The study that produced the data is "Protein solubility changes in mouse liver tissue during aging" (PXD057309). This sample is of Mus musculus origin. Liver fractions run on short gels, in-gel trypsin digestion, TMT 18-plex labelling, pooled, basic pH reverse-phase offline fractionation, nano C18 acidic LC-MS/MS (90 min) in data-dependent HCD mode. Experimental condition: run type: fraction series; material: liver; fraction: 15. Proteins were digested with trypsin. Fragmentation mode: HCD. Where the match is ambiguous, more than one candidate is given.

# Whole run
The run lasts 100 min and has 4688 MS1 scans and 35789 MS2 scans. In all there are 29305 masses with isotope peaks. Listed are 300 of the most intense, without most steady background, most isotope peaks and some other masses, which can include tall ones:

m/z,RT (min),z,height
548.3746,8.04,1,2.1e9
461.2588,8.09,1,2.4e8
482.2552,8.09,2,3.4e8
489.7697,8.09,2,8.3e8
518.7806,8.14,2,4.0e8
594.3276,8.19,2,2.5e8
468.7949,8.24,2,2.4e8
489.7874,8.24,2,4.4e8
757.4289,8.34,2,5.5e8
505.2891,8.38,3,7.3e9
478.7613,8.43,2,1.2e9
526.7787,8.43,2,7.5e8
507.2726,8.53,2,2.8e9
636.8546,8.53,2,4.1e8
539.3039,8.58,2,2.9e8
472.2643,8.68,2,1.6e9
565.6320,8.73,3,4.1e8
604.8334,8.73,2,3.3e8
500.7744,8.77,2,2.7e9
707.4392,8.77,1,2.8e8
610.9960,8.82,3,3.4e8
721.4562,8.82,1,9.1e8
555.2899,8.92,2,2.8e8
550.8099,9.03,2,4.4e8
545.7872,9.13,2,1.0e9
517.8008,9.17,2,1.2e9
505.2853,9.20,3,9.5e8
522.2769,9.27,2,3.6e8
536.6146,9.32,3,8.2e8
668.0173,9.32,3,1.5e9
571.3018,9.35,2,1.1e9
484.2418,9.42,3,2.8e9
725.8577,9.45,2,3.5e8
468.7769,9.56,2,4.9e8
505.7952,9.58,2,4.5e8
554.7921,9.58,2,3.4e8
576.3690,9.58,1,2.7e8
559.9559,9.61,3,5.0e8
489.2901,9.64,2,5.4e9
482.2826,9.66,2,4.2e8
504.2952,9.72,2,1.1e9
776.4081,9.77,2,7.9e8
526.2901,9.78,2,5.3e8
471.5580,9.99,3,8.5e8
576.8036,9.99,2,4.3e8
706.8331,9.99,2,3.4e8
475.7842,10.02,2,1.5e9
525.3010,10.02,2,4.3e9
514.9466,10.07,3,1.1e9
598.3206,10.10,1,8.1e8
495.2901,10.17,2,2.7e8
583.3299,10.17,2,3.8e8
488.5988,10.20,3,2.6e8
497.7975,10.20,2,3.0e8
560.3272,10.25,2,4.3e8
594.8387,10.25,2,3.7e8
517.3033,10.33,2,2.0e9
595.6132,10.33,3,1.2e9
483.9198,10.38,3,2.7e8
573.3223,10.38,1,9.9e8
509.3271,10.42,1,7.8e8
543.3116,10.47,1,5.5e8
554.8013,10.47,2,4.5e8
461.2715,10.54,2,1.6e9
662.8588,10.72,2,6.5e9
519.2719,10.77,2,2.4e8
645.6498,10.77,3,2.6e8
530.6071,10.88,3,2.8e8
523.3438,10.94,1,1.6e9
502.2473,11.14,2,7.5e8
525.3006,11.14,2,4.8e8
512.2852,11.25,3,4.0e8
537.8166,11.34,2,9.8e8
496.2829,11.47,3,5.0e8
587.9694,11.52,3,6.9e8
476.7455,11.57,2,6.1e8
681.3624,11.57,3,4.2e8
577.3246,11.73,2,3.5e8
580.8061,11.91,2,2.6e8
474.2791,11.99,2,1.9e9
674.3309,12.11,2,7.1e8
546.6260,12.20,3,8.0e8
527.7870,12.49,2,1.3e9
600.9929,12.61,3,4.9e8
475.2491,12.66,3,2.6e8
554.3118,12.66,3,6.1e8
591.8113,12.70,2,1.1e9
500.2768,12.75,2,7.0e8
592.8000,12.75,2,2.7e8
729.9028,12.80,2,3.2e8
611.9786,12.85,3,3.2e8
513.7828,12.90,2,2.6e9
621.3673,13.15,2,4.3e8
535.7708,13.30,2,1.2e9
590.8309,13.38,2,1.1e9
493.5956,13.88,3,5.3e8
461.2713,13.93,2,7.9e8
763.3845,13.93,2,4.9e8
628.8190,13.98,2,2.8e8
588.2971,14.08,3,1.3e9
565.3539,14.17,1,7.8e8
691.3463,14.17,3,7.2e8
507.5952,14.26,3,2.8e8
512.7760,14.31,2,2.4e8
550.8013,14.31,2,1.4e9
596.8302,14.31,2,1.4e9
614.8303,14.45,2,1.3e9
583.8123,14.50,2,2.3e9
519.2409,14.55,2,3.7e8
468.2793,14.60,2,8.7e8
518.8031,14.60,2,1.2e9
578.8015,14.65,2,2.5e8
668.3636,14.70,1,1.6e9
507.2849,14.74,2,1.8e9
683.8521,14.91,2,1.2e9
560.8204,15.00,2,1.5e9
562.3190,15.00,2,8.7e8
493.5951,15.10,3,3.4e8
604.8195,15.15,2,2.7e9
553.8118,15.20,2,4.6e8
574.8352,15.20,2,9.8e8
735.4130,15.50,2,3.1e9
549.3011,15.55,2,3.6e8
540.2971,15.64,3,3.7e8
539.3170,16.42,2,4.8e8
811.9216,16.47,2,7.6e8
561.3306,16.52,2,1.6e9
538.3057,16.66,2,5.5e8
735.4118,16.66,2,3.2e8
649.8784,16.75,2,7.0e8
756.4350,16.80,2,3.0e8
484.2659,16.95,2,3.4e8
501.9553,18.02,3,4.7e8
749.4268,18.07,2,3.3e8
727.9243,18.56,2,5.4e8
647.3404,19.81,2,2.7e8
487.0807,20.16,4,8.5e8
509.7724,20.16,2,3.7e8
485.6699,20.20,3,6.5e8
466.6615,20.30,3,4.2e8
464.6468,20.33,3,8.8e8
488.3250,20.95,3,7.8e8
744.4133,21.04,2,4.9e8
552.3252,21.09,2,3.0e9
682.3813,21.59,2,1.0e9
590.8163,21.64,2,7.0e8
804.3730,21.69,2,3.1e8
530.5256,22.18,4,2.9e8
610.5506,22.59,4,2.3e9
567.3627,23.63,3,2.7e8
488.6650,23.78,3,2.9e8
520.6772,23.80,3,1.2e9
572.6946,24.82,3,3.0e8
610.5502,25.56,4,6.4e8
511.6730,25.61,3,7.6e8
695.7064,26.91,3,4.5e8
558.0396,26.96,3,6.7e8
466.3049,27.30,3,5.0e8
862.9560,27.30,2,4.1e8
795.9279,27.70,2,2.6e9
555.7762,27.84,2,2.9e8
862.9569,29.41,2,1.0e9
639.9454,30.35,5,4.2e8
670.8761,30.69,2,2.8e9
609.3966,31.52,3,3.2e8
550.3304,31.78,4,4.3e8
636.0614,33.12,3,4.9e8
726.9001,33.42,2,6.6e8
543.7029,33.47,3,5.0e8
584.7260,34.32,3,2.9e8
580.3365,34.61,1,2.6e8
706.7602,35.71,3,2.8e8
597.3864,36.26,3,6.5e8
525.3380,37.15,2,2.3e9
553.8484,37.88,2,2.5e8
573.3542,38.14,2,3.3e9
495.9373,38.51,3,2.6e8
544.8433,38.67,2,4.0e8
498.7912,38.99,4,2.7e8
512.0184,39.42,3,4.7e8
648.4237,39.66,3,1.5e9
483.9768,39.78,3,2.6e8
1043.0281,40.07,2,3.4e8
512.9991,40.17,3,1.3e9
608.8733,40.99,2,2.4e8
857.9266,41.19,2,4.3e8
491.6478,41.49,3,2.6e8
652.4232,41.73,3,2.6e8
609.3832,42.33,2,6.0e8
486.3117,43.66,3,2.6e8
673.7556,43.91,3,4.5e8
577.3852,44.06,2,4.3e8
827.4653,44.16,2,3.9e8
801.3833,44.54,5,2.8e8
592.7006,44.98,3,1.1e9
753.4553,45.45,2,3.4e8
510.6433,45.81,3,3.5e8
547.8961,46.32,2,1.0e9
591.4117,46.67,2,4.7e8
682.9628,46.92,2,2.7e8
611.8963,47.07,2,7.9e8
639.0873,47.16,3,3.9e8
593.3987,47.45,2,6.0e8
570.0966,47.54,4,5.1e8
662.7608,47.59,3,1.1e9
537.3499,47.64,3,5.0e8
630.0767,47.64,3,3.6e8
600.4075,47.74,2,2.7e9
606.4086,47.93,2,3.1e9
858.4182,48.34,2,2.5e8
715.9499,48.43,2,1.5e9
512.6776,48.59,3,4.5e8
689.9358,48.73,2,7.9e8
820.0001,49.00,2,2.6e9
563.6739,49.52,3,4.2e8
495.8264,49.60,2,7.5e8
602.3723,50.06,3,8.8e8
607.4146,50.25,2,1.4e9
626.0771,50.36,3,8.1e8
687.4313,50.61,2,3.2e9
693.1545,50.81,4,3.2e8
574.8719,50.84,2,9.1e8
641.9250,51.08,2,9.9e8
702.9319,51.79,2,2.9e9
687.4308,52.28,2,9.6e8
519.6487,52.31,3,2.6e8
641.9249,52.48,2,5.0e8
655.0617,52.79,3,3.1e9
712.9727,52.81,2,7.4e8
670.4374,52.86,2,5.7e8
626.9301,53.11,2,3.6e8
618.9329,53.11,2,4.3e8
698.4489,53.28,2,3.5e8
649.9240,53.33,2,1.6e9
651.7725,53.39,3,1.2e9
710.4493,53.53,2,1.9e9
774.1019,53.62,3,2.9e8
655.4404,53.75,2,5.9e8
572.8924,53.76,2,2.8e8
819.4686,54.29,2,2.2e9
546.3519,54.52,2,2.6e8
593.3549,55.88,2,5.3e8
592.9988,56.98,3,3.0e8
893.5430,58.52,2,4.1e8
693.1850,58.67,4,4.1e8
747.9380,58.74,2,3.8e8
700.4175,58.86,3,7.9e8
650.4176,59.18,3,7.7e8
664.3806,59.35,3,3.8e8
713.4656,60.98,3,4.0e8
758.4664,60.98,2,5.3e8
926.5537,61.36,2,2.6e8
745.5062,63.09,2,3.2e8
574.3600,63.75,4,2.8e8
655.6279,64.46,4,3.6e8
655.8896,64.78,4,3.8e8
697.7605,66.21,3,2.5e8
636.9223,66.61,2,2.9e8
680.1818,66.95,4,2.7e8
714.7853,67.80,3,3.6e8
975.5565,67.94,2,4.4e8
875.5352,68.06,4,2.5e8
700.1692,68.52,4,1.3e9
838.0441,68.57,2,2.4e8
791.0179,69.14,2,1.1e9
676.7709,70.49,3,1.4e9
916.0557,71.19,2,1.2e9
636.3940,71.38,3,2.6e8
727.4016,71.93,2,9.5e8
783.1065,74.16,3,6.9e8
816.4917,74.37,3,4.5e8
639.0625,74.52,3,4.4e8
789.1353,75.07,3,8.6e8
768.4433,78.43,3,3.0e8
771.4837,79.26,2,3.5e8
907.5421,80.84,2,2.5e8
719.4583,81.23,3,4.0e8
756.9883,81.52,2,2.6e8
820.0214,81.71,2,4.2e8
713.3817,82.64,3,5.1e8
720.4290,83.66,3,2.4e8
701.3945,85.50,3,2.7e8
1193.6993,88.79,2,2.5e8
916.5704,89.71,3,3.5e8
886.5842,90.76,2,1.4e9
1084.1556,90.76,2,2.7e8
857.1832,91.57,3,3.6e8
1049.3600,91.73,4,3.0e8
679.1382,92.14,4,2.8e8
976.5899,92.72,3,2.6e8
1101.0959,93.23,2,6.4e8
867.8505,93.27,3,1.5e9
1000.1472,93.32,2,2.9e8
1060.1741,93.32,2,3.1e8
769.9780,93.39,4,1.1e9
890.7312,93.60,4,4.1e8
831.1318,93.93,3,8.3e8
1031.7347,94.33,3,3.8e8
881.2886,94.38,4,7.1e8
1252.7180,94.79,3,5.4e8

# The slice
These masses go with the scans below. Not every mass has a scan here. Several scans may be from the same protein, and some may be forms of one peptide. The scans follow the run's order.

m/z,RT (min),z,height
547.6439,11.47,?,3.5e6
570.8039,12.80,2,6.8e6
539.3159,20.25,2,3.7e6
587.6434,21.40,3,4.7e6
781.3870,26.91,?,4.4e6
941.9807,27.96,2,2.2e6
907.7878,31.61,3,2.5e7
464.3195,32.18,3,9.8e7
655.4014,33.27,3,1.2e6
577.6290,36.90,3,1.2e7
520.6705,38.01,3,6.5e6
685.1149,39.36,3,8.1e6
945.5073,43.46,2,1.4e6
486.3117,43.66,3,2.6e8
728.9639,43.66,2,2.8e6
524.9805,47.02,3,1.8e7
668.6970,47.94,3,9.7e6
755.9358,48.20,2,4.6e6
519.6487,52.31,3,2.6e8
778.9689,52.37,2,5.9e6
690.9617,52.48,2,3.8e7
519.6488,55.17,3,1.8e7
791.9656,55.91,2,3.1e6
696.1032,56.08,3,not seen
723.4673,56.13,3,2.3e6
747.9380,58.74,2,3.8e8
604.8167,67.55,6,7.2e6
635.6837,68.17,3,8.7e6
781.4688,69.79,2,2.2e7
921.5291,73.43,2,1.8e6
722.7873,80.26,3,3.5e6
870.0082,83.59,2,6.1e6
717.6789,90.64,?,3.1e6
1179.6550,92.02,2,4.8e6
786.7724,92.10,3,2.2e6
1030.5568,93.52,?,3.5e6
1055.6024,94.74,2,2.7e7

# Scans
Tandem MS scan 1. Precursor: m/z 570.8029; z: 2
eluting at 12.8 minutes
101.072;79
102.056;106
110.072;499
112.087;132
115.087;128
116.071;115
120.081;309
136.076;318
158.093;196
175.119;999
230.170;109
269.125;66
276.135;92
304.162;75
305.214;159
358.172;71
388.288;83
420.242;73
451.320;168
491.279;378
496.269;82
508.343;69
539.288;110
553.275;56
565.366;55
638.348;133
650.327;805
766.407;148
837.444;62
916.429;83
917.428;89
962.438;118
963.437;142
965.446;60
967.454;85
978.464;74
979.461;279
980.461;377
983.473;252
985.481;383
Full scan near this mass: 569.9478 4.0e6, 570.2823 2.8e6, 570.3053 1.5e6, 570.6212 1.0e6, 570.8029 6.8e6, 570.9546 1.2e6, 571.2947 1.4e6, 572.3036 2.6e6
Best match: (+304.21)-ADFQAER - 99%
Source protein: NF-kappa-B essential modulator (Ikbkg, O88522)
Fragment assignments: 101.072 = imm Q; 102.056 = imm E; 112.087 = imm R-NH3; 120.081 = imm F; 158.093 = y1-NH3; 175.119 = y1; 276.135 = internal FQ; 304.162 = y2; 305.214 = intact tag; 358.172 = y3-NH3; 491.279 = b2; 638.348 = b3; 650.327 = y5; 766.407 = b4; 837.444 = b5

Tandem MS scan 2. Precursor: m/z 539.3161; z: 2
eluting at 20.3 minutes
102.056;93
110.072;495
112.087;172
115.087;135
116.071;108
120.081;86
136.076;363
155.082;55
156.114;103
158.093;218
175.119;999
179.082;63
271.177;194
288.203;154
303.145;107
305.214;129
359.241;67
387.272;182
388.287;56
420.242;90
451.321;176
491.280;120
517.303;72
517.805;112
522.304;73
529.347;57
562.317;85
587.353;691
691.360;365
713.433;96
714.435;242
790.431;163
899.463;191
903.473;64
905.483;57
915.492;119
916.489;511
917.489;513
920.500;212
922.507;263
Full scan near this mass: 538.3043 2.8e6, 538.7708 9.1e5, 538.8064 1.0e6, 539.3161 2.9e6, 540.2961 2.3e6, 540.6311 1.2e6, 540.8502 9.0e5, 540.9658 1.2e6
Best match: (+304.21)-ADAEVLR - 99%
Source protein: Annexin A5 (Anxa5, P48036)
Fragment assignments: 102.056 = imm E; 112.087 = imm R-NH3; 158.093 = y1-NH3; 175.119 = y1; 271.177 = y2-NH3; 288.203 = y2; 305.214 = intact tag; 387.272 = y3; 491.280 = b2; 562.317 = b3; 587.353 = y5; 691.360 = b4; 790.431 = b5

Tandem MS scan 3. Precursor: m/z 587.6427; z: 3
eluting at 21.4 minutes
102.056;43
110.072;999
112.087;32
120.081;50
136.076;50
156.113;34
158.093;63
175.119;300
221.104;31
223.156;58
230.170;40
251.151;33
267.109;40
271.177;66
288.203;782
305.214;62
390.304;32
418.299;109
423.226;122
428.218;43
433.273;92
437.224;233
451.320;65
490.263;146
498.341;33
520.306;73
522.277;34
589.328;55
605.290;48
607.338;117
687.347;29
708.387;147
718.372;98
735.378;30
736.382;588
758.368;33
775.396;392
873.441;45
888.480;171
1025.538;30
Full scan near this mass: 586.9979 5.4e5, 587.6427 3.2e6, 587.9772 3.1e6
Best match: (+304.21)-QSSEHIGLDSDLR - 99%
Source protein: DENN domain-containing protein 5B (Dennd5b, A2RSQ0)
Fragment assignments: 102.056 = imm E; 110.072 = imm H; 112.087 = imm R-NH3; 158.093 = y1-NH3; 175.119 = y1; 223.156 = internal HI-CO; 251.151 = internal HI; 267.109 = internal EH; 271.177 = y2-NH3; 288.203 = y2; 305.214 = intact tag; 428.218 = b5-H2O++; 433.273 = b1; 437.224 = b5++; 490.263 = y4; 520.306 = b2; 522.277 = b7++; 589.328 = b3-H2O; 605.290 = y5; 607.338 = b3; 708.387 = a4; 718.372 = y6; 736.382 = b4; 758.368 = y7-NH3; 775.396 = y7; 873.441 = b5; 888.480 = y8; 1025.538 = y9

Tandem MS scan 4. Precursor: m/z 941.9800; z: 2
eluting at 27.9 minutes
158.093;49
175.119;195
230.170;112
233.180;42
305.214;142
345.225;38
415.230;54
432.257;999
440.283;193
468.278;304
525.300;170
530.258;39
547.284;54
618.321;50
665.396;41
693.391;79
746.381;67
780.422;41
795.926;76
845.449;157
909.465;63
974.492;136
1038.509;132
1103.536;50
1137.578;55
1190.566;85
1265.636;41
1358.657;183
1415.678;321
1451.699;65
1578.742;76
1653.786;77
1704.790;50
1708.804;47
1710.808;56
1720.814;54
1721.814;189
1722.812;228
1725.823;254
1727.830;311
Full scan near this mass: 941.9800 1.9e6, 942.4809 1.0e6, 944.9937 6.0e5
Best match: (+304.21)-YGPASEEVQADSGIR - 99%
Source protein: Rho guanine nucleotide exchange factor 12 (Arhgef12, Q8R4H2)
Fragment assignments: 158.093 = y1-NH3; 175.119 = y1; 305.214 = intact tag; 345.225 = y3; 415.230 = y4-NH3; 432.257 = y4; 440.283 = a1; 468.278 = b1; 525.300 = b2; 530.258 = y5-NH3; 547.284 = y5; 618.321 = y6; 665.396 = a4; 693.391 = b4; 746.381 = y7; 780.422 = b5; 845.449 = y8; 909.465 = b6; 974.492 = y9; 1038.509 = b7; 1103.536 = y10; 1137.578 = b8; 1190.566 = y11; 1265.636 = b9; 1358.657 = y13; 1415.678 = y14; 1451.699 = b11

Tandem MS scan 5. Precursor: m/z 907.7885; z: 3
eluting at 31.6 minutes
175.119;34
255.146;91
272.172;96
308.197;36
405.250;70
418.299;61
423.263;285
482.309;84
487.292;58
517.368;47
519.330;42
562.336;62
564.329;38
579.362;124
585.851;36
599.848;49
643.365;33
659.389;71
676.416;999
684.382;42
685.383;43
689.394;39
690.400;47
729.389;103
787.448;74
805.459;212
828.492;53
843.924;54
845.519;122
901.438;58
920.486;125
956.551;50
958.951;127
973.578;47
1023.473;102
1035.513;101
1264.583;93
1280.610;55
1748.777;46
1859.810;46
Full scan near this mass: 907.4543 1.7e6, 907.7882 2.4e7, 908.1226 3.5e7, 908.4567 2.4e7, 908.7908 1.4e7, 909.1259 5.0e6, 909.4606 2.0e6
Best match: (+304.21)-IVRGDQPGASGDNDDDEPPPLPR - 99%
Source protein: Membrane-associated progesterone receptor component 1 (Pgrmc1, O55022)
Fragment assignments: 175.119 = y1; 255.146 = y2-NH3; 272.172 = y2; 308.197 = internal PPL; 405.250 = internal PPPL; 418.299 = b1; 423.263 = b5++; 482.309 = y4; 487.292 = b6++; 517.368 = b2; 562.336 = y5-NH3; 564.329 = b8++; 579.362 = y5; 599.848 = b9++; 643.365 = b10++; 659.389 = y6-NH3; 676.416 = y6; 729.389 = b12++; 787.448 = y7-H2O; 805.459 = y7; 828.492 = b5-NH3; 843.924 = b14++; 845.519 = b5; 901.438 = b15++; 920.486 = y8; 956.551 = b6-NH3; 958.951 = b16++; 973.578 = b6; 1023.473 = b17++; 1035.513 = y9; 1264.583 = y11; 1748.777 = y17; 1859.810 = y18-NH3

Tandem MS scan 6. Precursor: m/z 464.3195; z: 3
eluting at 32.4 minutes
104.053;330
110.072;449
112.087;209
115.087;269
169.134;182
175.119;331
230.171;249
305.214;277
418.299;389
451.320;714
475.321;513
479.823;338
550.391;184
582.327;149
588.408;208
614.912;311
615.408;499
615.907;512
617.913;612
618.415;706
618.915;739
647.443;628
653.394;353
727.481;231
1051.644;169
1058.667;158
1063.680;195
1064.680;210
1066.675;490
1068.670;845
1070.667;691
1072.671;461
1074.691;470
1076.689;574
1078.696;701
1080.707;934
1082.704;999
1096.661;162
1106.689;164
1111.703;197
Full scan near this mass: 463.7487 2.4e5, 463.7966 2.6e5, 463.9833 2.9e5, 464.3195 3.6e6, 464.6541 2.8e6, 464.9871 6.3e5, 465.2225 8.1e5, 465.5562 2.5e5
Best match: (+304.21)-LGLRPVK(+304.21) - 99%
Source protein: E3 ubiquitin-protein ligase DTX3L (Dtx3l, Q3UIR3) (or a close relative)
Fragment assignments: 112.087 = imm R-NH3; 305.214 = intact tag; 418.299 = b1; 451.320 = y1; 475.321 = b2; 550.391 = y2; 588.408 = b3; 647.443 = y3; 727.481 = b4-NH3

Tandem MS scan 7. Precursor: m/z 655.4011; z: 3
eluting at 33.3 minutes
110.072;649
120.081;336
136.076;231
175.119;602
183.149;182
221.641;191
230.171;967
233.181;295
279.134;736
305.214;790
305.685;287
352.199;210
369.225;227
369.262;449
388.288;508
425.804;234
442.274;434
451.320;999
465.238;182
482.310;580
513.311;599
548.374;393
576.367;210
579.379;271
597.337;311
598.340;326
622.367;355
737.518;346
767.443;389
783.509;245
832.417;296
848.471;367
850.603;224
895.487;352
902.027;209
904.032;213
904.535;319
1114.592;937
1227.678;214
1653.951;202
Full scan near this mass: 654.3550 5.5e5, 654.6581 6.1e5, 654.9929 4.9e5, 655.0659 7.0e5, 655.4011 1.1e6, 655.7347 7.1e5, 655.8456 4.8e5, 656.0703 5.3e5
Best match: (+304.21)-K(+304.21)LPSYGMQK(+304.21) - 99%
Source protein: ATP-dependent DNA/RNA helicase DHX36 (Dhx36, Q8VHK9)
Fragment assignments: 136.076 = imm Y; 305.214 = intact tag; 369.262 = b1++; 425.804 = b2++; 451.320 = y1; 579.379 = y2; 737.518 = b1; 767.443 = y4; 850.603 = b2; 1114.592 = y7; 1227.678 = y8

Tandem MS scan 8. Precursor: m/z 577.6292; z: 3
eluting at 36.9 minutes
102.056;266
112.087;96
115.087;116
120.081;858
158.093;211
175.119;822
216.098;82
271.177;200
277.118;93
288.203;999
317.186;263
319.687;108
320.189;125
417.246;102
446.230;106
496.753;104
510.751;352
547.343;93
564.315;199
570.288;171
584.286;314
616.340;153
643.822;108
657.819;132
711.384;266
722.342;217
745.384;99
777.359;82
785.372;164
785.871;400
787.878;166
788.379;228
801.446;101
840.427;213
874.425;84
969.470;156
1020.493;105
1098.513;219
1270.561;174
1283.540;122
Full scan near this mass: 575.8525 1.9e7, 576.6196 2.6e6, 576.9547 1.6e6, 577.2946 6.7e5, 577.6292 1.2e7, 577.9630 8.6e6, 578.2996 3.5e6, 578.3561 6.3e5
Best match: (+304.21)-RGDEEEFFEIR - 99%
Source protein: PX domain-containing protein 1 (Pxdc1, Q8JZU6)
Fragment assignments: 102.056 = imm E; 112.087 = imm R-NH3; 120.081 = imm F; 158.093 = y1-NH3; 175.119 = y1; 271.177 = y2-NH3; 277.118 = internal EF; 288.203 = y2; 317.186 = b3++; 417.246 = y3; 446.230 = b5++; 510.751 = b6++; 564.315 = y4; 584.286 = b7++; 616.340 = b3-NH3; 657.819 = b8++; 711.384 = y5; 722.342 = b9++; 745.384 = b4-NH3; 840.427 = y6; 874.425 = b5-NH3; 969.470 = y7; 1020.493 = b6; 1098.513 = y8; 1270.561 = y10

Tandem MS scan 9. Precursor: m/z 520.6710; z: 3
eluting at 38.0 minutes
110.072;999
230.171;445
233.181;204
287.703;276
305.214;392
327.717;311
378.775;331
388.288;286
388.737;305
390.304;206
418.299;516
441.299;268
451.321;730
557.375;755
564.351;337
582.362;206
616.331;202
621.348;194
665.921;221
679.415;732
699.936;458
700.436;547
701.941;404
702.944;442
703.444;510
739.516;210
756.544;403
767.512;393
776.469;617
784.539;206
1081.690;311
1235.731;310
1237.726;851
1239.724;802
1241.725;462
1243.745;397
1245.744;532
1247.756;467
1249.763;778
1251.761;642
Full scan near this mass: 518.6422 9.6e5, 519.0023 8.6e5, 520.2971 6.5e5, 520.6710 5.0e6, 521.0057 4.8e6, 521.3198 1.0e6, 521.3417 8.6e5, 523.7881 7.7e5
Best match: (+304.21)-IRPLPPMK(+304.21) - 99%
Source protein: Large ribosomal subunit protein uL2m (Mrpl2, Q9D773)
Fragment assignments: 287.703 = b2++; 305.214 = intact tag; 327.717 = b3-NH3++; 388.737 = y4++; 390.304 = a1; 418.299 = b1; 441.299 = b5++; 451.321 = y1; 557.375 = b2-NH3; 564.351 = y2-H2O; 582.362 = y2; 679.415 = y3; 756.544 = a4; 767.512 = b4-NH3; 776.469 = y4; 784.539 = b4

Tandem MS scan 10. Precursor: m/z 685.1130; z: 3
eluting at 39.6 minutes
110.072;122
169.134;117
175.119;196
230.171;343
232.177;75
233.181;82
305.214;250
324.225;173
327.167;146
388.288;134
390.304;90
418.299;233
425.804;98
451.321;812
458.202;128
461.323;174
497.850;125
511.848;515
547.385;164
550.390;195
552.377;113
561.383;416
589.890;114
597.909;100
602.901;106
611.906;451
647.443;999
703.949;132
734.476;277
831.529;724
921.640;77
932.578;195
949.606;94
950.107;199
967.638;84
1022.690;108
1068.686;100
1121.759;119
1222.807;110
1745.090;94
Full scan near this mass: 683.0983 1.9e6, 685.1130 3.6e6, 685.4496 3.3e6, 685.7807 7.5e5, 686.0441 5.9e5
Best match: (+304.21)-LK(+304.21)ATVTPSPVK(+304.21) - 99%
Source protein: Nuclear ubiquitous casein and cyclin-dependent kinase substrate 1 (Nucks1, Q80XU3)
Fragment assignments: 305.214 = intact tag; 324.225 = y3++; 390.304 = a1; 418.299 = b1; 425.804 = b2++; 451.321 = y1; 461.323 = b3++; 511.848 = b4++; 550.390 = y2; 552.377 = b5-H2O++; 561.383 = b5++; 602.901 = b6-H2O++; 611.906 = b6++; 647.443 = y3; 703.949 = b8++; 734.476 = y4; 831.529 = y5; 921.640 = b3; 932.578 = y6; 1022.690 = b4; 1121.759 = b5; 1222.807 = b6

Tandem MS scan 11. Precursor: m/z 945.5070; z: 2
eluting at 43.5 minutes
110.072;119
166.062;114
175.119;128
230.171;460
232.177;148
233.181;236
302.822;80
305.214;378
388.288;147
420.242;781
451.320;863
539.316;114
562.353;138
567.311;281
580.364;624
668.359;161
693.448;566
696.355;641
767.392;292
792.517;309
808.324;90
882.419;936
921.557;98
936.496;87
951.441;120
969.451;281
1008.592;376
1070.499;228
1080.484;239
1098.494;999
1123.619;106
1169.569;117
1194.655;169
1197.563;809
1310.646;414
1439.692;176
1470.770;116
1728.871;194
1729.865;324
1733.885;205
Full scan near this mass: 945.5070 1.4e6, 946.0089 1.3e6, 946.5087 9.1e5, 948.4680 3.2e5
Best match: (+304.21)-DFEADSEVIEK(+304.21) - 99%
Source protein: Utrophin (Utrn, E9Q6R7)
Fragment assignments: 305.214 = intact tag; 420.242 = b1; 451.320 = y1; 539.316 = a2; 562.353 = y2-H2O; 567.311 = b2; 580.364 = y2; 668.359 = a3; 693.448 = y3; 696.355 = b3; 767.392 = b4; 792.517 = y4; 882.419 = b5; 921.557 = y5; 936.496 = prec-H2O++; 951.441 = b6-H2O; 969.451 = b6; 1008.592 = y6; 1070.499 = a7; 1080.484 = b7-H2O; 1098.494 = b7; 1123.619 = y7; 1169.569 = a8; 1194.655 = y8; 1197.563 = b8; 1310.646 = b9; 1439.692 = b10; 1470.770 = y10

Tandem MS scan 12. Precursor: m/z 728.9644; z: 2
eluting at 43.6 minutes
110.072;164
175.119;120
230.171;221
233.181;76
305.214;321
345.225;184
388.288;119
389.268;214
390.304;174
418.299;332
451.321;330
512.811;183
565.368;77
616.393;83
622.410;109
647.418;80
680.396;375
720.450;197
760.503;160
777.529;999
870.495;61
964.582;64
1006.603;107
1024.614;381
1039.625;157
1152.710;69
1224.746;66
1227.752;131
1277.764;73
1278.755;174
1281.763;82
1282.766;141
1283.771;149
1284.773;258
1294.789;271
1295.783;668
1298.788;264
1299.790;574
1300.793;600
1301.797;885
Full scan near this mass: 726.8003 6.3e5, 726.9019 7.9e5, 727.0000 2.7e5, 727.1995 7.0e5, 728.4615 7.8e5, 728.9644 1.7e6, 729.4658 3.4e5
Best match: (+304.21)-IFDLGRK(+304.21) - 85% / (+304.21)-LFDLRGK(+304.21) - 5%
Source protein: Large ribosomal subunit protein uL16-like (Rpl10l, P86048) (or a close relative)
Fragment assignments for the leading candidate: 305.214 = intact tag; 389.268 = y4++; 390.304 = a1; 418.299 = b1; 451.321 = y1; 565.368 = b2; 647.418 = y3-NH3; 680.396 = b3; 720.450 = prec-NH3++; 760.503 = y4-NH3; 777.529 = y4; 1006.603 = b6; 1039.625 = y6

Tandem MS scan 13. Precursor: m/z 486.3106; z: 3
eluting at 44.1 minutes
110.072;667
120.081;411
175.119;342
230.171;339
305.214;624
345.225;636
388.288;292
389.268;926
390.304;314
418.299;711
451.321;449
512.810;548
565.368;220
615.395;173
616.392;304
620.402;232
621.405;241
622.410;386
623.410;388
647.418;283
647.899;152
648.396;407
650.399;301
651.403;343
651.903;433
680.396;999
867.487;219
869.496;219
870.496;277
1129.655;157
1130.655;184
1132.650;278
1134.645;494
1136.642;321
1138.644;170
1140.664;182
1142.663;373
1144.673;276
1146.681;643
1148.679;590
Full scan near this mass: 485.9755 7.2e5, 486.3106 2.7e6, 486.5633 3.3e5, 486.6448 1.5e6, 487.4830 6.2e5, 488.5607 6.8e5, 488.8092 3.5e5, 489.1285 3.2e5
The same neutral mass as scan 12, at another charge and at about the same time. Recurring here: that scan's b1, b2, b3, y1 and y4++.
Best match: (+304.21)-IFDLGRK(+304.21) - 85%
Source protein: Large ribosomal subunit protein uL16-like (Rpl10l, P86048) (or a close relative)
Fragment assignments: 120.081 = imm F; 305.214 = intact tag; 389.268 = y4++; 390.304 = a1; 418.299 = b1; 451.321 = y1; 565.368 = b2; 647.418 = y3-NH3; 680.396 = b3

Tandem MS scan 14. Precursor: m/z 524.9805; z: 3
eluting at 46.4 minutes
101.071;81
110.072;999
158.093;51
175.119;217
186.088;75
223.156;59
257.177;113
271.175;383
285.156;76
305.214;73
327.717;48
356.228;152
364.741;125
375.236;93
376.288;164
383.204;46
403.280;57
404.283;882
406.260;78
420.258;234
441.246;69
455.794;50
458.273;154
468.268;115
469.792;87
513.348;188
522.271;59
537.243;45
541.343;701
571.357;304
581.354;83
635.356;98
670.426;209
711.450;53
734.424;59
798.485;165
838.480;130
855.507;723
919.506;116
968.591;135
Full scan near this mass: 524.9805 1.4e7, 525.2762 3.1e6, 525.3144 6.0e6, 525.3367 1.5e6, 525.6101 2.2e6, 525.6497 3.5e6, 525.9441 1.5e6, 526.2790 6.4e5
Best match: (+304.21)-VHIGQVIM(+15.99)SIR - 99%
Source protein: Large ribosomal subunit protein uL16-like (Rpl10l, P86048) (or a close relative)
Fragment assignments: 101.071 = imm Q; 110.072 = imm H; 158.093 = y1-NH3; 175.119 = y1; 186.088 = internal GQ; 271.175 = b2++; 285.156 = internal GQV; 305.214 = intact tag; 327.717 = b3++; 356.228 = b4++; 375.236 = y3; 376.288 = a1; 404.283 = b1; 420.258 = b5++; 458.273 = y4-CH4SO; 469.792 = b6++; 513.348 = a2; 522.271 = y4; 541.343 = b2; 571.357 = y5-CH4SO; 635.356 = y5; 670.426 = y6-CH4SO; 711.450 = b4; 734.424 = y6; 798.485 = y7-CH4SO; 855.507 = y8-CH4SO; 919.506 = y8; 968.591 = y9-CH4SO

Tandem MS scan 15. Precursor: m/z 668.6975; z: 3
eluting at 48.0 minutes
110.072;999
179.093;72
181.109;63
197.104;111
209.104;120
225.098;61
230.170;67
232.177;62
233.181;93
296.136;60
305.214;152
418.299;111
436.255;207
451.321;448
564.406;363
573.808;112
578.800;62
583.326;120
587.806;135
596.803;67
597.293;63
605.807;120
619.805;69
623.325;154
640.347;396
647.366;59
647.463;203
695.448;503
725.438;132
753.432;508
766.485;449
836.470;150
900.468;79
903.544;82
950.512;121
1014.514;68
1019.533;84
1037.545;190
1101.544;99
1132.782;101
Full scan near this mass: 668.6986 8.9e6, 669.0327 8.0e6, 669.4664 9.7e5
Best match: (+304.21)-MFGLM(+15.99)NSHAMLK(+304.21) - 99%
Source protein: Basement membrane-specific heparan sulfate proteoglycan core protein (Hspg2, Q05793)
Fragment assignments: 110.072 = imm H; 181.109 = internal HA-CO; 197.104 = internal SH-CO; 209.104 = internal HA; 225.098 = internal SH; 296.136 = internal SHA; 305.214 = intact tag; 436.255 = b1; 451.321 = y1; 564.406 = y2; 583.326 = b2; 619.805 = b8++; 640.347 = b3; 647.366 = prec-CH4SO+++; 695.448 = y3; 725.438 = a4; 753.432 = b4; 766.485 = y4; 836.470 = b5-CH4SO; 900.468 = b5; 903.544 = y5; 950.512 = b6-CH4SO; 1014.514 = b6; 1037.545 = b7-CH4SO; 1101.544 = b7

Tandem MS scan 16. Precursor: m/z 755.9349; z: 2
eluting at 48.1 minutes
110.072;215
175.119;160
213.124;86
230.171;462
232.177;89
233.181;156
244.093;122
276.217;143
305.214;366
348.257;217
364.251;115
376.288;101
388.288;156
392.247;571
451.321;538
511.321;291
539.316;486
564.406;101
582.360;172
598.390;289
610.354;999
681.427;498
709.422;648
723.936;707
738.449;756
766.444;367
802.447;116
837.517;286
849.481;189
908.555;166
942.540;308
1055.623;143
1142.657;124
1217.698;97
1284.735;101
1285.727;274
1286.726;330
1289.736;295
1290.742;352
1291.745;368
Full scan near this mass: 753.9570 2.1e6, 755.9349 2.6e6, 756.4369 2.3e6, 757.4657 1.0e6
Best match: (+304.21)-SFAVGM(+15.99)FK(+304.21) - 99%
Source protein: Very long-chain specific acyl-CoA dehydrogenase, mitochondrial (Acadvl, P50544)
Fragment assignments: 305.214 = intact tag; 364.251 = a1; 392.247 = b1; 451.321 = y1; 511.321 = a2; 539.316 = b2; 582.360 = a3; 598.390 = y2; 610.354 = b3; 681.427 = a4; 709.422 = b4; 723.936 = prec-CH4SO++; 738.449 = a5; 766.444 = b5; 802.447 = y4; 837.517 = y5-CH4SO; 849.481 = b6-CH4SO; 908.555 = y6-CH4SO; 1055.623 = y7-CH4SO

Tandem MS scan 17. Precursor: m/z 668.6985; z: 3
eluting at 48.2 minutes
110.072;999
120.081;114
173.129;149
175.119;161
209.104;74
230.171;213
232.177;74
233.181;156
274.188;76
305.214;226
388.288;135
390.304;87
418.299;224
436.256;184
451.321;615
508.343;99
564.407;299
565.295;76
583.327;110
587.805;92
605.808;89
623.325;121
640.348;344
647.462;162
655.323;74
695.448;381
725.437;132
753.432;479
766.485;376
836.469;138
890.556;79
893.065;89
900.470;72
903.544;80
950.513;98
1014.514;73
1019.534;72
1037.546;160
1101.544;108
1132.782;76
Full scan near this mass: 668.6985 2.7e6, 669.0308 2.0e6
The same precursor as scan 15 and at about the same time. Shared peaks include that scan's b5, b6, b7, y1, y2, y3, y4 and y5.
Best match: (+304.21)-MFGLM(+15.99)NSHAMLK(+304.21) - 99%
Source protein: Basement membrane-specific heparan sulfate proteoglycan core protein (Hspg2, Q05793)
Fragment assignments: 110.072 = imm H; 120.081 = imm F; 209.104 = internal HA; 305.214 = intact tag; 436.256 = b1; 451.321 = y1; 564.407 = y2; 583.327 = b2; 640.348 = b3; 655.323 = b9++; 695.448 = y3; 725.437 = a4; 753.432 = b4; 766.485 = y4; 836.469 = b5-CH4SO; 900.470 = b5; 903.544 = y5; 950.513 = b6-CH4SO; 1014.514 = b6; 1037.546 = b7-CH4SO; 1101.544 = b7

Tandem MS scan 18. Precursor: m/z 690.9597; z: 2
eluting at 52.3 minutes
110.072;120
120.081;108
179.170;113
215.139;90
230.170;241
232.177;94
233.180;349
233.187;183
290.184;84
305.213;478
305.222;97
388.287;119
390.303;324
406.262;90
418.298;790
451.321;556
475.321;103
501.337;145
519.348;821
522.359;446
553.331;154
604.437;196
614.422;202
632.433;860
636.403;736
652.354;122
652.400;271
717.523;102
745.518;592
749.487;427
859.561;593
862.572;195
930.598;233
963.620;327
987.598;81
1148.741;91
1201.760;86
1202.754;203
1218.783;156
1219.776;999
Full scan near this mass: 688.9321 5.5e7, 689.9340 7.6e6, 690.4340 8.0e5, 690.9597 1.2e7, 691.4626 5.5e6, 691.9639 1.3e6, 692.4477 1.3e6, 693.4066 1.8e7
Best match: (+304.21)-LTLLNAK(+304.21) - 99%
Source protein: Mimecan (Ogn, Q62000)
Fragment assignments: 215.139 = internal TL; 305.213 = intact tag; 390.303 = a1; 418.298 = b1; 451.321 = y1; 501.337 = b2-H2O; 519.348 = b2; 522.359 = y2; 604.437 = a3; 614.422 = b3-H2O; 632.433 = b3; 636.403 = y3; 717.523 = a4; 745.518 = b4; 749.487 = y4; 859.561 = b5; 862.572 = y5; 930.598 = b6; 963.620 = y6

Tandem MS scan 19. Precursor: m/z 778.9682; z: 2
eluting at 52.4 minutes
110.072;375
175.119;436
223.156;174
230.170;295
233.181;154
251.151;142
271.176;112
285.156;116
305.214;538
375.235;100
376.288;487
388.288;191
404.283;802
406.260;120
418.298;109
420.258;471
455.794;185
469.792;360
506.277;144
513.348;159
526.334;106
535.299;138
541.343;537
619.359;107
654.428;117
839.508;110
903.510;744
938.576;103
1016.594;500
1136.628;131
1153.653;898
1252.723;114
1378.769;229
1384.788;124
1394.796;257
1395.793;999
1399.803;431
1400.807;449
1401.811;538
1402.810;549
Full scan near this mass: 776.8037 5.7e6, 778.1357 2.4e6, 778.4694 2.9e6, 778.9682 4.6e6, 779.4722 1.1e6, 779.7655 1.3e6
Compared with scan 14, the neutral mass is about 16.00 Da lighter. The peaks in common include that scan's b1, b2, b5++, b6++, y1 and y3. Moved by the same mass: that scan's y4 to 506.277, y5 to 619.359, y8 to 903.510.
Best match: (+304.21)-VHIGQVIMSIR - 99%
Source protein: Large ribosomal subunit protein uL16-like (Rpl10l, P86048) (or a close relative)
Fragment assignments: 110.072 = imm H; 175.119 = y1; 223.156 = internal HI-CO; 251.151 = internal HI; 271.176 = y2-NH3; 285.156 = internal GQV; 305.214 = intact tag; 375.235 = y3; 376.288 = a1; 404.283 = b1; 420.258 = b5++; 469.792 = b6++; 506.277 = y4; 513.348 = a2; 526.334 = b7++; 541.343 = b2; 619.359 = y5; 654.428 = b3; 839.508 = b5; 903.510 = y8; 938.576 = b6; 1016.594 = y9; 1136.628 = y10-NH3; 1153.653 = y10

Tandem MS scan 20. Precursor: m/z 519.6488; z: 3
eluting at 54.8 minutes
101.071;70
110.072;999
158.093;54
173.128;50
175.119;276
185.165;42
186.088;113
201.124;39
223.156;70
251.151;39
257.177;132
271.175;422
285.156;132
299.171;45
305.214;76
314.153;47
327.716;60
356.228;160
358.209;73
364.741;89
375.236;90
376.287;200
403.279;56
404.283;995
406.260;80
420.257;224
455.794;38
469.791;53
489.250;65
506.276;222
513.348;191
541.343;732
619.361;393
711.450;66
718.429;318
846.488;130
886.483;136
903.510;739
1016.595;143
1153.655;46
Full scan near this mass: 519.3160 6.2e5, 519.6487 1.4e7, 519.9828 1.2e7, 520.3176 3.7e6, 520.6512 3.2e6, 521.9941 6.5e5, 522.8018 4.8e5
Same neutral mass as scan 19, in a different charge state, but 2 min later. Recurring here: that scan's b6++, y1, y3, y4, y5, y8, y9 and y10.
Best match: (+304.21)-VHIGQVIMSIR - 99%
Source protein: Large ribosomal subunit protein uL16-like (Rpl10l, P86048) (or a close relative)
Fragment assignments: 101.071 = imm Q; 110.072 = imm H; 158.093 = y1-NH3; 173.128 = internal SI-CO; 175.119 = y1; 186.088 = internal GQ; 201.124 = internal SI; 223.156 = internal HI-CO; 251.151 = internal HI; 271.175 = b2++; 285.156 = internal GQV; 299.171 = internal IGQ; 305.214 = intact tag; 327.716 = b3++; 356.228 = b4++; 358.209 = y3-NH3; 375.236 = y3; 376.287 = a1; 404.283 = b1; 420.257 = b5++; 469.791 = b6++; 489.250 = y4-NH3; 506.276 = y4; 513.348 = a2; 541.343 = b2; 619.361 = y5; 711.450 = b4; 718.429 = y6; 846.488 = y7; 886.483 = y8-NH3; 903.510 = y8; 1016.595 = y9; 1153.655 = y10

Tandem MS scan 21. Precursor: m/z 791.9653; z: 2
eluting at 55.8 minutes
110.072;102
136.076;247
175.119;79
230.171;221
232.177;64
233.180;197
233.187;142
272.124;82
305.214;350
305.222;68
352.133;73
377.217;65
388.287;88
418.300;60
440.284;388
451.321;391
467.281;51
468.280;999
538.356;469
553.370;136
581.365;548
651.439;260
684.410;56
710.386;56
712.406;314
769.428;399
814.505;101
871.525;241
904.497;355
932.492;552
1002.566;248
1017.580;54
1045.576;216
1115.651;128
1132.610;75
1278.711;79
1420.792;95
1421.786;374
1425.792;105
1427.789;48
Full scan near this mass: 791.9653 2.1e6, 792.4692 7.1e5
Best match: (+304.21)-YIMGYISK(+304.21) - 99%
Source protein: Unconventional myosin-If (Myo1f, P70248)
Fragment assignments: 136.076 = imm Y; 305.214 = intact tag; 352.133 = internal MGY; 440.284 = a1; 451.321 = y1; 468.280 = b1; 538.356 = y2; 553.370 = a2; 581.365 = b2; 651.439 = y3; 684.410 = a3; 712.406 = b3; 769.428 = b4; 814.505 = y4; 871.525 = y5; 904.497 = a5; 932.492 = b5; 1002.566 = y6; 1017.580 = a6; 1045.576 = b6; 1115.651 = y7; 1132.610 = b7

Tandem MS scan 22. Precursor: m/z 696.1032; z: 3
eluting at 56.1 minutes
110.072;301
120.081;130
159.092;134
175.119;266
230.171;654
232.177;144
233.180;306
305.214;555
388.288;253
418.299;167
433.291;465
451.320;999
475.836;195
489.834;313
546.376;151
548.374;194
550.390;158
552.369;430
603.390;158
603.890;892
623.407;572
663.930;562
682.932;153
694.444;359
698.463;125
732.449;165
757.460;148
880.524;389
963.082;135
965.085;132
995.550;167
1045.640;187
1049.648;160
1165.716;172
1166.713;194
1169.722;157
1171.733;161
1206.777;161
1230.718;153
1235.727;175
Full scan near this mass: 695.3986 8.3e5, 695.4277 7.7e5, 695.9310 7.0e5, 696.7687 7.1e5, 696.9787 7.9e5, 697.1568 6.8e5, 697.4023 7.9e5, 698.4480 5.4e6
Best match: (+304.21)-K(+304.21)QILDWAATK(+304.21) - 99%
Source protein: Endoglin (Eng, Q63961)
Fragment assignments: 159.092 = imm W; 305.214 = intact tag; 433.291 = b2++; 451.320 = y1; 489.834 = b3++; 546.376 = b4++; 552.369 = y2; 603.890 = b5++; 623.407 = y3; 694.444 = y4; 732.449 = b7++; 880.524 = y5; 995.550 = y6; 1206.777 = b5

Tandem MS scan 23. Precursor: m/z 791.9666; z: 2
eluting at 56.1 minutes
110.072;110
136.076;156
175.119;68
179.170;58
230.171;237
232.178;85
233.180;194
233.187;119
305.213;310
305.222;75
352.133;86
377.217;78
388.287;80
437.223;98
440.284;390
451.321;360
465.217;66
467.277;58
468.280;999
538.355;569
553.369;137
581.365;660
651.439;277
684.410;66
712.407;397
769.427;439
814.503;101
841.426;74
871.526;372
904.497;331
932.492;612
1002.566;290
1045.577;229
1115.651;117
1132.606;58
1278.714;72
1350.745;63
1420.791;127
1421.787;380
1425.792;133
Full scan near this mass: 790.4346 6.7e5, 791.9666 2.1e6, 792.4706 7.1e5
Same precursor as scan 21 and at about the same time. Shared peaks include that scan's b7, y1, y2, y3, y4, y5, y6 and y7.
Best match: (+304.21)-YIMGYISK(+304.21) - 99%
Source protein: Unconventional myosin-If (Myo1f, P70248)
Fragment assignments: 136.076 = imm Y; 305.213 = intact tag; 352.133 = internal MGY; 440.284 = a1; 451.321 = y1; 465.217 = internal IMGY; 468.280 = b1; 538.355 = y2; 553.369 = a2; 581.365 = b2; 651.439 = y3; 684.410 = a3; 712.407 = b3; 769.427 = b4; 814.503 = y4; 871.526 = y5; 904.497 = a5; 932.492 = b5; 1002.566 = y6; 1045.577 = b6; 1115.651 = y7; 1132.606 = b7

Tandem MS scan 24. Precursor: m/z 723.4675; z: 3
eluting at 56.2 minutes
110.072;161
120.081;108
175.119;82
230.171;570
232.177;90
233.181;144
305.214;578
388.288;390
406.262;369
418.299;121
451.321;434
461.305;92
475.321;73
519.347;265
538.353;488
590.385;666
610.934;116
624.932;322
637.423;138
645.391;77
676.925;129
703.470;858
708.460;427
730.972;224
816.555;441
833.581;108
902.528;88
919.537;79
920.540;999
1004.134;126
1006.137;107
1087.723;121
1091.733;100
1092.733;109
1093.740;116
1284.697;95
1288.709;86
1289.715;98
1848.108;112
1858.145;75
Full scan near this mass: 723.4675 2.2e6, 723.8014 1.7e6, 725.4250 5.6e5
Best match: (+304.21)-TLALIK(+304.21)PDAVSK(+304.21) - 99%
Source protein: Nucleoside diphosphate kinase homolog 7 (Nme7, Q9QXL8)
Fragment assignments: 305.214 = intact tag; 406.262 = b1; 451.321 = y1; 519.347 = b2; 538.353 = y2; 590.385 = b3; 624.932 = b6++; 637.423 = y3; 645.391 = internal K(+304.21)PD; 676.925 = y7++; 703.470 = b4; 708.460 = y4; 730.972 = b8++; 816.555 = b5; 902.528 = y6-H2O; 920.540 = y6

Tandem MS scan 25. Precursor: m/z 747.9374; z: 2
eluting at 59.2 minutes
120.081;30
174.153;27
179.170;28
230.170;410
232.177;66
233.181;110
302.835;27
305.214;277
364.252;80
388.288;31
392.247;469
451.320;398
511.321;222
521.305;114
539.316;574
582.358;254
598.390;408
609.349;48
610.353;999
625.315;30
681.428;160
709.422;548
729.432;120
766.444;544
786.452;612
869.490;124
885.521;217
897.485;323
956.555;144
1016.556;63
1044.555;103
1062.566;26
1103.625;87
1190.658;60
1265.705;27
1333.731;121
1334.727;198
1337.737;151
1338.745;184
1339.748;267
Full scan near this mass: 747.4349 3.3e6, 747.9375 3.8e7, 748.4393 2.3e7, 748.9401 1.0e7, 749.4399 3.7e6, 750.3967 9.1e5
Against scan 16, the neutral mass is about 15.99 Da lighter. Shared peaks include scan 16's b1, b2, b3, b4, b5, y1 and y2. Moved by the same mass: that scan's y4 to 786.452.
Best match: (+304.21)-SFAVGMFK(+304.21) - 99%
Source protein: Very long-chain specific acyl-CoA dehydrogenase, mitochondrial (Acadvl, P50544)
Fragment assignments: 120.081 = imm F; 305.214 = intact tag; 364.252 = a1; 392.247 = b1; 451.320 = y1; 511.321 = a2; 521.305 = b2-H2O; 539.316 = b2; 582.358 = a3; 598.390 = y2; 610.353 = b3; 681.428 = a4; 709.422 = b4; 729.432 = y3; 766.444 = b5; 786.452 = y4; 869.490 = a6; 885.521 = y5; 897.485 = b6; 956.555 = y6; 1016.556 = a7; 1044.555 = b7; 1103.625 = y7

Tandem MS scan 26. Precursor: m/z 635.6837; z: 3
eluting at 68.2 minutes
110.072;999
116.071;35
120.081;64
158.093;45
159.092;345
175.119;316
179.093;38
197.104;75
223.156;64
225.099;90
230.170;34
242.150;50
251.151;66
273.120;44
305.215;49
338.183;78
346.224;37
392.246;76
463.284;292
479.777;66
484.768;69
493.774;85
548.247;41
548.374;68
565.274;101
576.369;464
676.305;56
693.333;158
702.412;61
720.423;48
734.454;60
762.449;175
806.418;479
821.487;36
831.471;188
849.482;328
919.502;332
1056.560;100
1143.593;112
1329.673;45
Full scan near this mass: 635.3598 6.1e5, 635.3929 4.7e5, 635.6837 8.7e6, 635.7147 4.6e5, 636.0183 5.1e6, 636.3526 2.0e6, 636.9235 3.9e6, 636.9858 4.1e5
Best match: (+304.21)-SALWSHLLQFQDR - 99%
Source protein: DENN domain-containing protein 5B (Dennd5b, A2RSQ0)
Fragment assignments: 110.072 = imm H; 120.081 = imm F; 158.093 = y1-NH3; 159.092 = imm W; 175.119 = y1; 197.104 = internal SH-CO; 223.156 = internal HL-CO; 225.099 = internal SH; 242.150 = internal LQ; 251.151 = internal HL; 273.120 = y2-NH3; 305.215 = intact tag; 338.183 = internal SHL; 392.246 = b1; 463.284 = b2; 484.768 = b6-H2O++; 493.774 = b6++; 548.247 = y4-NH3; 548.374 = a3; 565.274 = y4; 576.369 = b3; 676.305 = y5-NH3; 693.333 = y5; 734.454 = a4; 762.449 = b4; 806.418 = y6; 821.487 = a5; 831.471 = b5-H2O; 849.482 = b5; 919.502 = y7; 1056.560 = y8; 1143.593 = y9; 1329.673 = y10

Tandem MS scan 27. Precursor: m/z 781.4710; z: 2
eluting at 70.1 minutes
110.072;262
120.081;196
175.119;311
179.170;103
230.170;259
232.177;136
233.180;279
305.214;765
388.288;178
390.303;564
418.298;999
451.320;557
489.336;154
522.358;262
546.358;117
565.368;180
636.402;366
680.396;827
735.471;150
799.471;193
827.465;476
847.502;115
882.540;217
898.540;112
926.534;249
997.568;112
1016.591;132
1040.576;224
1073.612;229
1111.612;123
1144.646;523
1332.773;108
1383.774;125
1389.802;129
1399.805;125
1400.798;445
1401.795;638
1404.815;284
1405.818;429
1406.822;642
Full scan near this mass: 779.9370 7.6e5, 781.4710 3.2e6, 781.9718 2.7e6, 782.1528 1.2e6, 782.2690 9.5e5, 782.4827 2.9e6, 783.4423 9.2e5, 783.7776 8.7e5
Best match: (+304.21)-LFDFVNAK(+304.21) - 90%
Source protein: FACT complex subunit SSRP1 (Ssrp1, Q08943)
Fragment assignments: 120.081 = imm F; 305.214 = intact tag; 390.303 = a1; 418.298 = b1; 451.320 = y1; 522.358 = y2; 565.368 = b2; 636.402 = y3; 680.396 = b3; 735.471 = y4; 799.471 = a4; 827.465 = b4; 882.540 = y5; 898.540 = a5; 926.534 = b5; 997.568 = y6; 1040.576 = b6; 1111.612 = b7; 1144.646 = y7

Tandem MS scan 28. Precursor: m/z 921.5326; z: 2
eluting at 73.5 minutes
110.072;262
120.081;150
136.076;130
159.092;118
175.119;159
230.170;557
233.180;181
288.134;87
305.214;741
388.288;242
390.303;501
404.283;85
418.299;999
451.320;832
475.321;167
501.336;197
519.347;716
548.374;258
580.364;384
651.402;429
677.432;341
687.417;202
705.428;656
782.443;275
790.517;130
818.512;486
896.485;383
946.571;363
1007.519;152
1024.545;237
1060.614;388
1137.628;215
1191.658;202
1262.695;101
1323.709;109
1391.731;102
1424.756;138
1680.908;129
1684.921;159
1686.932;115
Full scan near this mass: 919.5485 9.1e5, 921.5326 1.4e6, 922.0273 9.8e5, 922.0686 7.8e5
Best match: (+304.21)-LTWLQNMAEK(+304.21) - 99%
Source protein: Dedicator of cytokinesis protein 8 (Dock8, Q8C147)
Fragment assignments: 159.092 = imm W; 288.134 = internal TW; 305.214 = intact tag; 390.303 = a1; 418.299 = b1; 451.320 = y1; 501.336 = b2-H2O; 519.347 = b2; 580.364 = y2; 651.402 = y3; 677.432 = a3; 687.417 = b3-H2O; 705.428 = b3; 782.443 = y4; 790.517 = a4; 818.512 = b4; 896.485 = y5; 946.571 = b5; 1007.519 = y6-NH3; 1024.545 = y6; 1060.614 = b6; 1137.628 = y7; 1191.658 = b7; 1262.695 = b8; 1323.709 = y8; 1391.731 = b9; 1424.756 = y9

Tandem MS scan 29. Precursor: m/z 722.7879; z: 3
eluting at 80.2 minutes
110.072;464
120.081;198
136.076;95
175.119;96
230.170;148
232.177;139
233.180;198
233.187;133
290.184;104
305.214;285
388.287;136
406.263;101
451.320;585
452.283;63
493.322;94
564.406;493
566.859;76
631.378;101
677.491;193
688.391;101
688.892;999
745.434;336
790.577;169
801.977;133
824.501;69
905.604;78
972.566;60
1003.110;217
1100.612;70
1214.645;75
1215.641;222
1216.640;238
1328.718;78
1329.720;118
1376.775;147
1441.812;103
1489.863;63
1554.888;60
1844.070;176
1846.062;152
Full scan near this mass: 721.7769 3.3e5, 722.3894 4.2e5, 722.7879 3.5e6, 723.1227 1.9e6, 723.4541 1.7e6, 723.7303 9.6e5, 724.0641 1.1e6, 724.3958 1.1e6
Best match: (+304.21)-TK(+304.21)FFEDLILK(+304.21) - 99%
Source protein: ATPase family AAA domain-containing protein 2 (Atad2, Q8CDM1)
Fragment assignments: 120.081 = imm F; 305.214 = intact tag; 406.263 = b1; 451.320 = y1; 493.322 = b3++; 564.406 = y2; 566.859 = b4++; 631.378 = b5++; 677.491 = y3; 688.892 = b6++; 745.434 = b7++; 790.577 = y4; 801.977 = b8++; 905.604 = y5; 1376.775 = b6; 1489.863 = b7

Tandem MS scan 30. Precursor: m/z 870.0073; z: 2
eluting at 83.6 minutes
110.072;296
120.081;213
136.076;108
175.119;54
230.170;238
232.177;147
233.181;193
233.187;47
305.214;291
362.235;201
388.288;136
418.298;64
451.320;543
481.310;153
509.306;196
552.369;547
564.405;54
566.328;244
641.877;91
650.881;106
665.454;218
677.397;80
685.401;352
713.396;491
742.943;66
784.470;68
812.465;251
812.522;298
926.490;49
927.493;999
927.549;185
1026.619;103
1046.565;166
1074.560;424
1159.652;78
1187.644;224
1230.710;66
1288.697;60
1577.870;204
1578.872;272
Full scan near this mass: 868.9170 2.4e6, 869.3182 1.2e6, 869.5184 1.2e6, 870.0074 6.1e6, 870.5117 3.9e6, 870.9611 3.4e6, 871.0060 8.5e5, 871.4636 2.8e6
Best match: (+304.21)-GFGFVDFITK(+304.21) - 99%
Source protein: Probable RNA-binding protein 19 (Rbm19, Q8R3C6)
Fragment assignments: 120.081 = imm F; 305.214 = intact tag; 362.235 = b1; 451.320 = y1; 481.310 = a2; 509.306 = b2; 552.369 = y2; 566.328 = b3; 665.454 = y3; 685.401 = a4; 713.396 = b4; 784.470 = a5; 812.465 = b5; 812.522 = y4; 927.493 = b6; 927.549 = y5; 1026.619 = y6; 1046.565 = a7; 1074.560 = b7; 1159.652 = a8; 1187.644 = b8; 1230.710 = y8; 1288.697 = b9

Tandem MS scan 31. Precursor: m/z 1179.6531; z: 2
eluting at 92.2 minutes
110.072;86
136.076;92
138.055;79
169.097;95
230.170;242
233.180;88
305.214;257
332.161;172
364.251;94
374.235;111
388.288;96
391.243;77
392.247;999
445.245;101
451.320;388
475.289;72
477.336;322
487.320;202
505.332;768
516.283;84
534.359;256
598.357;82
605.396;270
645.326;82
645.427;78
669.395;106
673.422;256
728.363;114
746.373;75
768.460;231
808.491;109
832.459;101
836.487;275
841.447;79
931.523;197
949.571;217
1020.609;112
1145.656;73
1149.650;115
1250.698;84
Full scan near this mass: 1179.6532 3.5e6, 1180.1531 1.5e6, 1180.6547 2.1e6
Best match: (+304.21)-SIPAYLAETLYYAM(+15.99)K(+304.21) - 99%
Source protein: Annexin A5 (Anxa5, P48036)
Fragment assignments: 136.076 = imm Y; 169.097 = internal PA; 305.214 = intact tag; 332.161 = internal PAY; 364.251 = a1; 392.247 = b1; 445.245 = internal IPAY; 451.320 = y1; 477.336 = a2; 487.320 = b2-H2O; 505.332 = b2; 516.283 = internal PAYLA; 534.359 = y2-CH4SO; 598.357 = y2; 605.396 = y3-CH4SO; 645.326 = internal PAYLAE; 645.427 = a4; 669.395 = y3; 673.422 = b4; 768.460 = y4-CH4SO; 808.491 = a5; 832.459 = y4; 836.487 = b5; 931.523 = y5-CH4SO; 949.571 = b6; 1020.609 = b7; 1145.656 = y7-CH4SO; 1149.650 = b8; 1250.698 = b9

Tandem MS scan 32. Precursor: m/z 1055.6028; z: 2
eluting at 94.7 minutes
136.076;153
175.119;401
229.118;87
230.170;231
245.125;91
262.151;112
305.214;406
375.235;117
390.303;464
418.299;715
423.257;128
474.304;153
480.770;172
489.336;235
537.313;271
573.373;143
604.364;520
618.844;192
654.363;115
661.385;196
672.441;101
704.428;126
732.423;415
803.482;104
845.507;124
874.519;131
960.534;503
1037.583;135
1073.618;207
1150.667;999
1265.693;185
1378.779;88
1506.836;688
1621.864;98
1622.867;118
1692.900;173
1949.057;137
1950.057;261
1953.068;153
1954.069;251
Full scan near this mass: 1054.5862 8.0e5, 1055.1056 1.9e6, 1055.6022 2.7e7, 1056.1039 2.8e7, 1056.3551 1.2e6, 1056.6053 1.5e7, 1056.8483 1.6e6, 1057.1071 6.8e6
Best match: (+304.21)-LADGAIDLYAMVVVLSR - 99%
Source protein: Very long-chain specific acyl-CoA dehydrogenase, mitochondrial (Acadvl, P50544)
Fragment assignments: 136.076 = imm Y; 175.119 = y1; 229.118 = internal ID; 245.125 = y2-NH3; 262.151 = y2; 305.214 = intact tag; 375.235 = y3; 390.303 = a1; 418.299 = b1; 474.304 = y4; 489.336 = b2; 573.373 = y5; 604.364 = b3; 661.385 = b4; 672.441 = y6; 704.428 = a5; 732.423 = b5; 803.482 = y7; 845.507 = b6; 874.519 = y8; 960.534 = b7; 1037.583 = y9; 1073.618 = b8; 1150.667 = y10; 1265.693 = y11; 1378.779 = y12; 1506.836 = y14; 1621.864 = y15; 1622.867 = y15 iso1; 1692.900 = y16

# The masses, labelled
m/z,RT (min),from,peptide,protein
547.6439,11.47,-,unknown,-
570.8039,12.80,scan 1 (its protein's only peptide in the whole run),(+304.21)-ADFQAER,Ikbkg (rests on one peptide)
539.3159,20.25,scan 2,(+304.21)-ADAEVLR,Anxa5
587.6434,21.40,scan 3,(+304.21)-QSSEHIGLDSDLR,Dennd5b
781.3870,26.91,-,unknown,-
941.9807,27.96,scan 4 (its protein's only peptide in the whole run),(+304.21)-YGPASEEVQADSGIR,Arhgef12 (rests on one peptide)
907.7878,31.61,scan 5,(+304.21)-IVRGDQPGASGDNDDDEPPPLPR,Pgrmc1
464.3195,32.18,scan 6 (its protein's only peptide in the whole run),(+304.21)-LGLRPVK(+304.21),Dtx3l (or a close relative) (rests on one peptide)
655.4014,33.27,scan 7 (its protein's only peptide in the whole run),(+304.21)-K(+304.21)LPSYGMQK(+304.21),Dhx36 (rests on one peptide)
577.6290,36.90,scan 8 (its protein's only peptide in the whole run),(+304.21)-RGDEEEFFEIR,Pxdc1 (rests on one peptide)
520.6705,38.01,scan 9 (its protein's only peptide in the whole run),(+304.21)-IRPLPPMK(+304.21),Mrpl2 (rests on one peptide)
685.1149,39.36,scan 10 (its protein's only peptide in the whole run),(+304.21)-LK(+304.21)ATVTPSPVK(+304.21),Nucks1 (rests on one peptide)
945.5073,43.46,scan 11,(+304.21)-DFEADSEVIEK(+304.21),Utrn
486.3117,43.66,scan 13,(+304.21)-IFDLGRK(+304.21),Rpl10l (or a close relative)
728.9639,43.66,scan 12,(+304.21)-IFDLGRK(+304.21),Rpl10l (or a close relative)
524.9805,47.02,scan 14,(+304.21)-VHIGQVIM(+15.99)SIR,Rpl10l (or a close relative)
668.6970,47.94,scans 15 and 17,(+304.21)-MFGLM(+15.99)NSHAMLK(+304.21),Hspg2
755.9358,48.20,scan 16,(+304.21)-SFAVGM(+15.99)FK(+304.21),Acadvl
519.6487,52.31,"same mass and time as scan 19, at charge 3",(+304.21)-VHIGQVIMSIR,Rpl10l (or a close relative)
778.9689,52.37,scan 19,(+304.21)-VHIGQVIMSIR,Rpl10l (or a close relative)
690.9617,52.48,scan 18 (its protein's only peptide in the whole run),(+304.21)-LTLLNAK(+304.21),Ogn (rests on one peptide)
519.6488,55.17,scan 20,(+304.21)-VHIGQVIMSIR,Rpl10l (or a close relative)
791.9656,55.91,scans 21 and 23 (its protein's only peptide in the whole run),(+304.21)-YIMGYISK(+304.21),Myo1f (rests on one peptide)
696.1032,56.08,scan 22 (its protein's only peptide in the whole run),(+304.21)-K(+304.21)QILDWAATK(+304.21),Eng (rests on one peptide)
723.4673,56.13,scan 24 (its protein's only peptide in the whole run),(+304.21)-TLALIK(+304.21)PDAVSK(+304.21),Nme7 (rests on one peptide)
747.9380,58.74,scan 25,(+304.21)-SFAVGMFK(+304.21),Acadvl
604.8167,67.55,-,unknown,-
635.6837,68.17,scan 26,(+304.21)-SALWSHLLQFQDR,Dennd5b
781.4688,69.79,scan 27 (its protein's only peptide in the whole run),(+304.21)-LFDFVNAK(+304.21),Ssrp1 (rests on one peptide)
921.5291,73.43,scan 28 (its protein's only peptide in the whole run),(+304.21)-LTWLQNMAEK(+304.21),Dock8 (rests on one peptide)
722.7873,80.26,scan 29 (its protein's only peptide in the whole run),(+304.21)-TK(+304.21)FFEDLILK(+304.21),Atad2 (rests on one peptide)
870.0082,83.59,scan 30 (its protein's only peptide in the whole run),(+304.21)-GFGFVDFITK(+304.21),Rbm19 (rests on one peptide)
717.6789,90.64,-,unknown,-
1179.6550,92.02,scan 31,(+304.21)-SIPAYLAETLYYAM(+15.99)K(+304.21),Anxa5
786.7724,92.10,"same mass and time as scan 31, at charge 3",(+304.21)-SIPAYLAETLYYAM(+15.99)K(+304.21),Anxa5
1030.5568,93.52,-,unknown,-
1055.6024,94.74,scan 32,(+304.21)-LADGAIDLYAMVVVLSR,Acadvl

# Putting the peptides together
- Scans 2 and 31: 2 peptides of Annexin A5 (Anxa5, P48036). These scans cover residues 17-23 and 244-258 of its 319 residues.
- Scans 3 and 26: 2 peptides of DENN domain-containing protein 5B (Dennd5b, A2RSQ0). These scans cover residues 689-701 and 800-812 of its 1274 residues.
- Scans 12, 13, 14, 19 and 20: 2 peptides of Large ribosomal subunit protein uL16-like (Rpl10l, P86048). These scans cover residues 33-39 and 129-139 of its 214 residues. Each could also come from a close relative.
- Scans 16, 25 and 32: 2 peptides of Very long-chain specific acyl-CoA dehydrogenase, mitochondrial (Acadvl, P50544). These scans cover residues 73-80 and 569-585 of its 656 residues.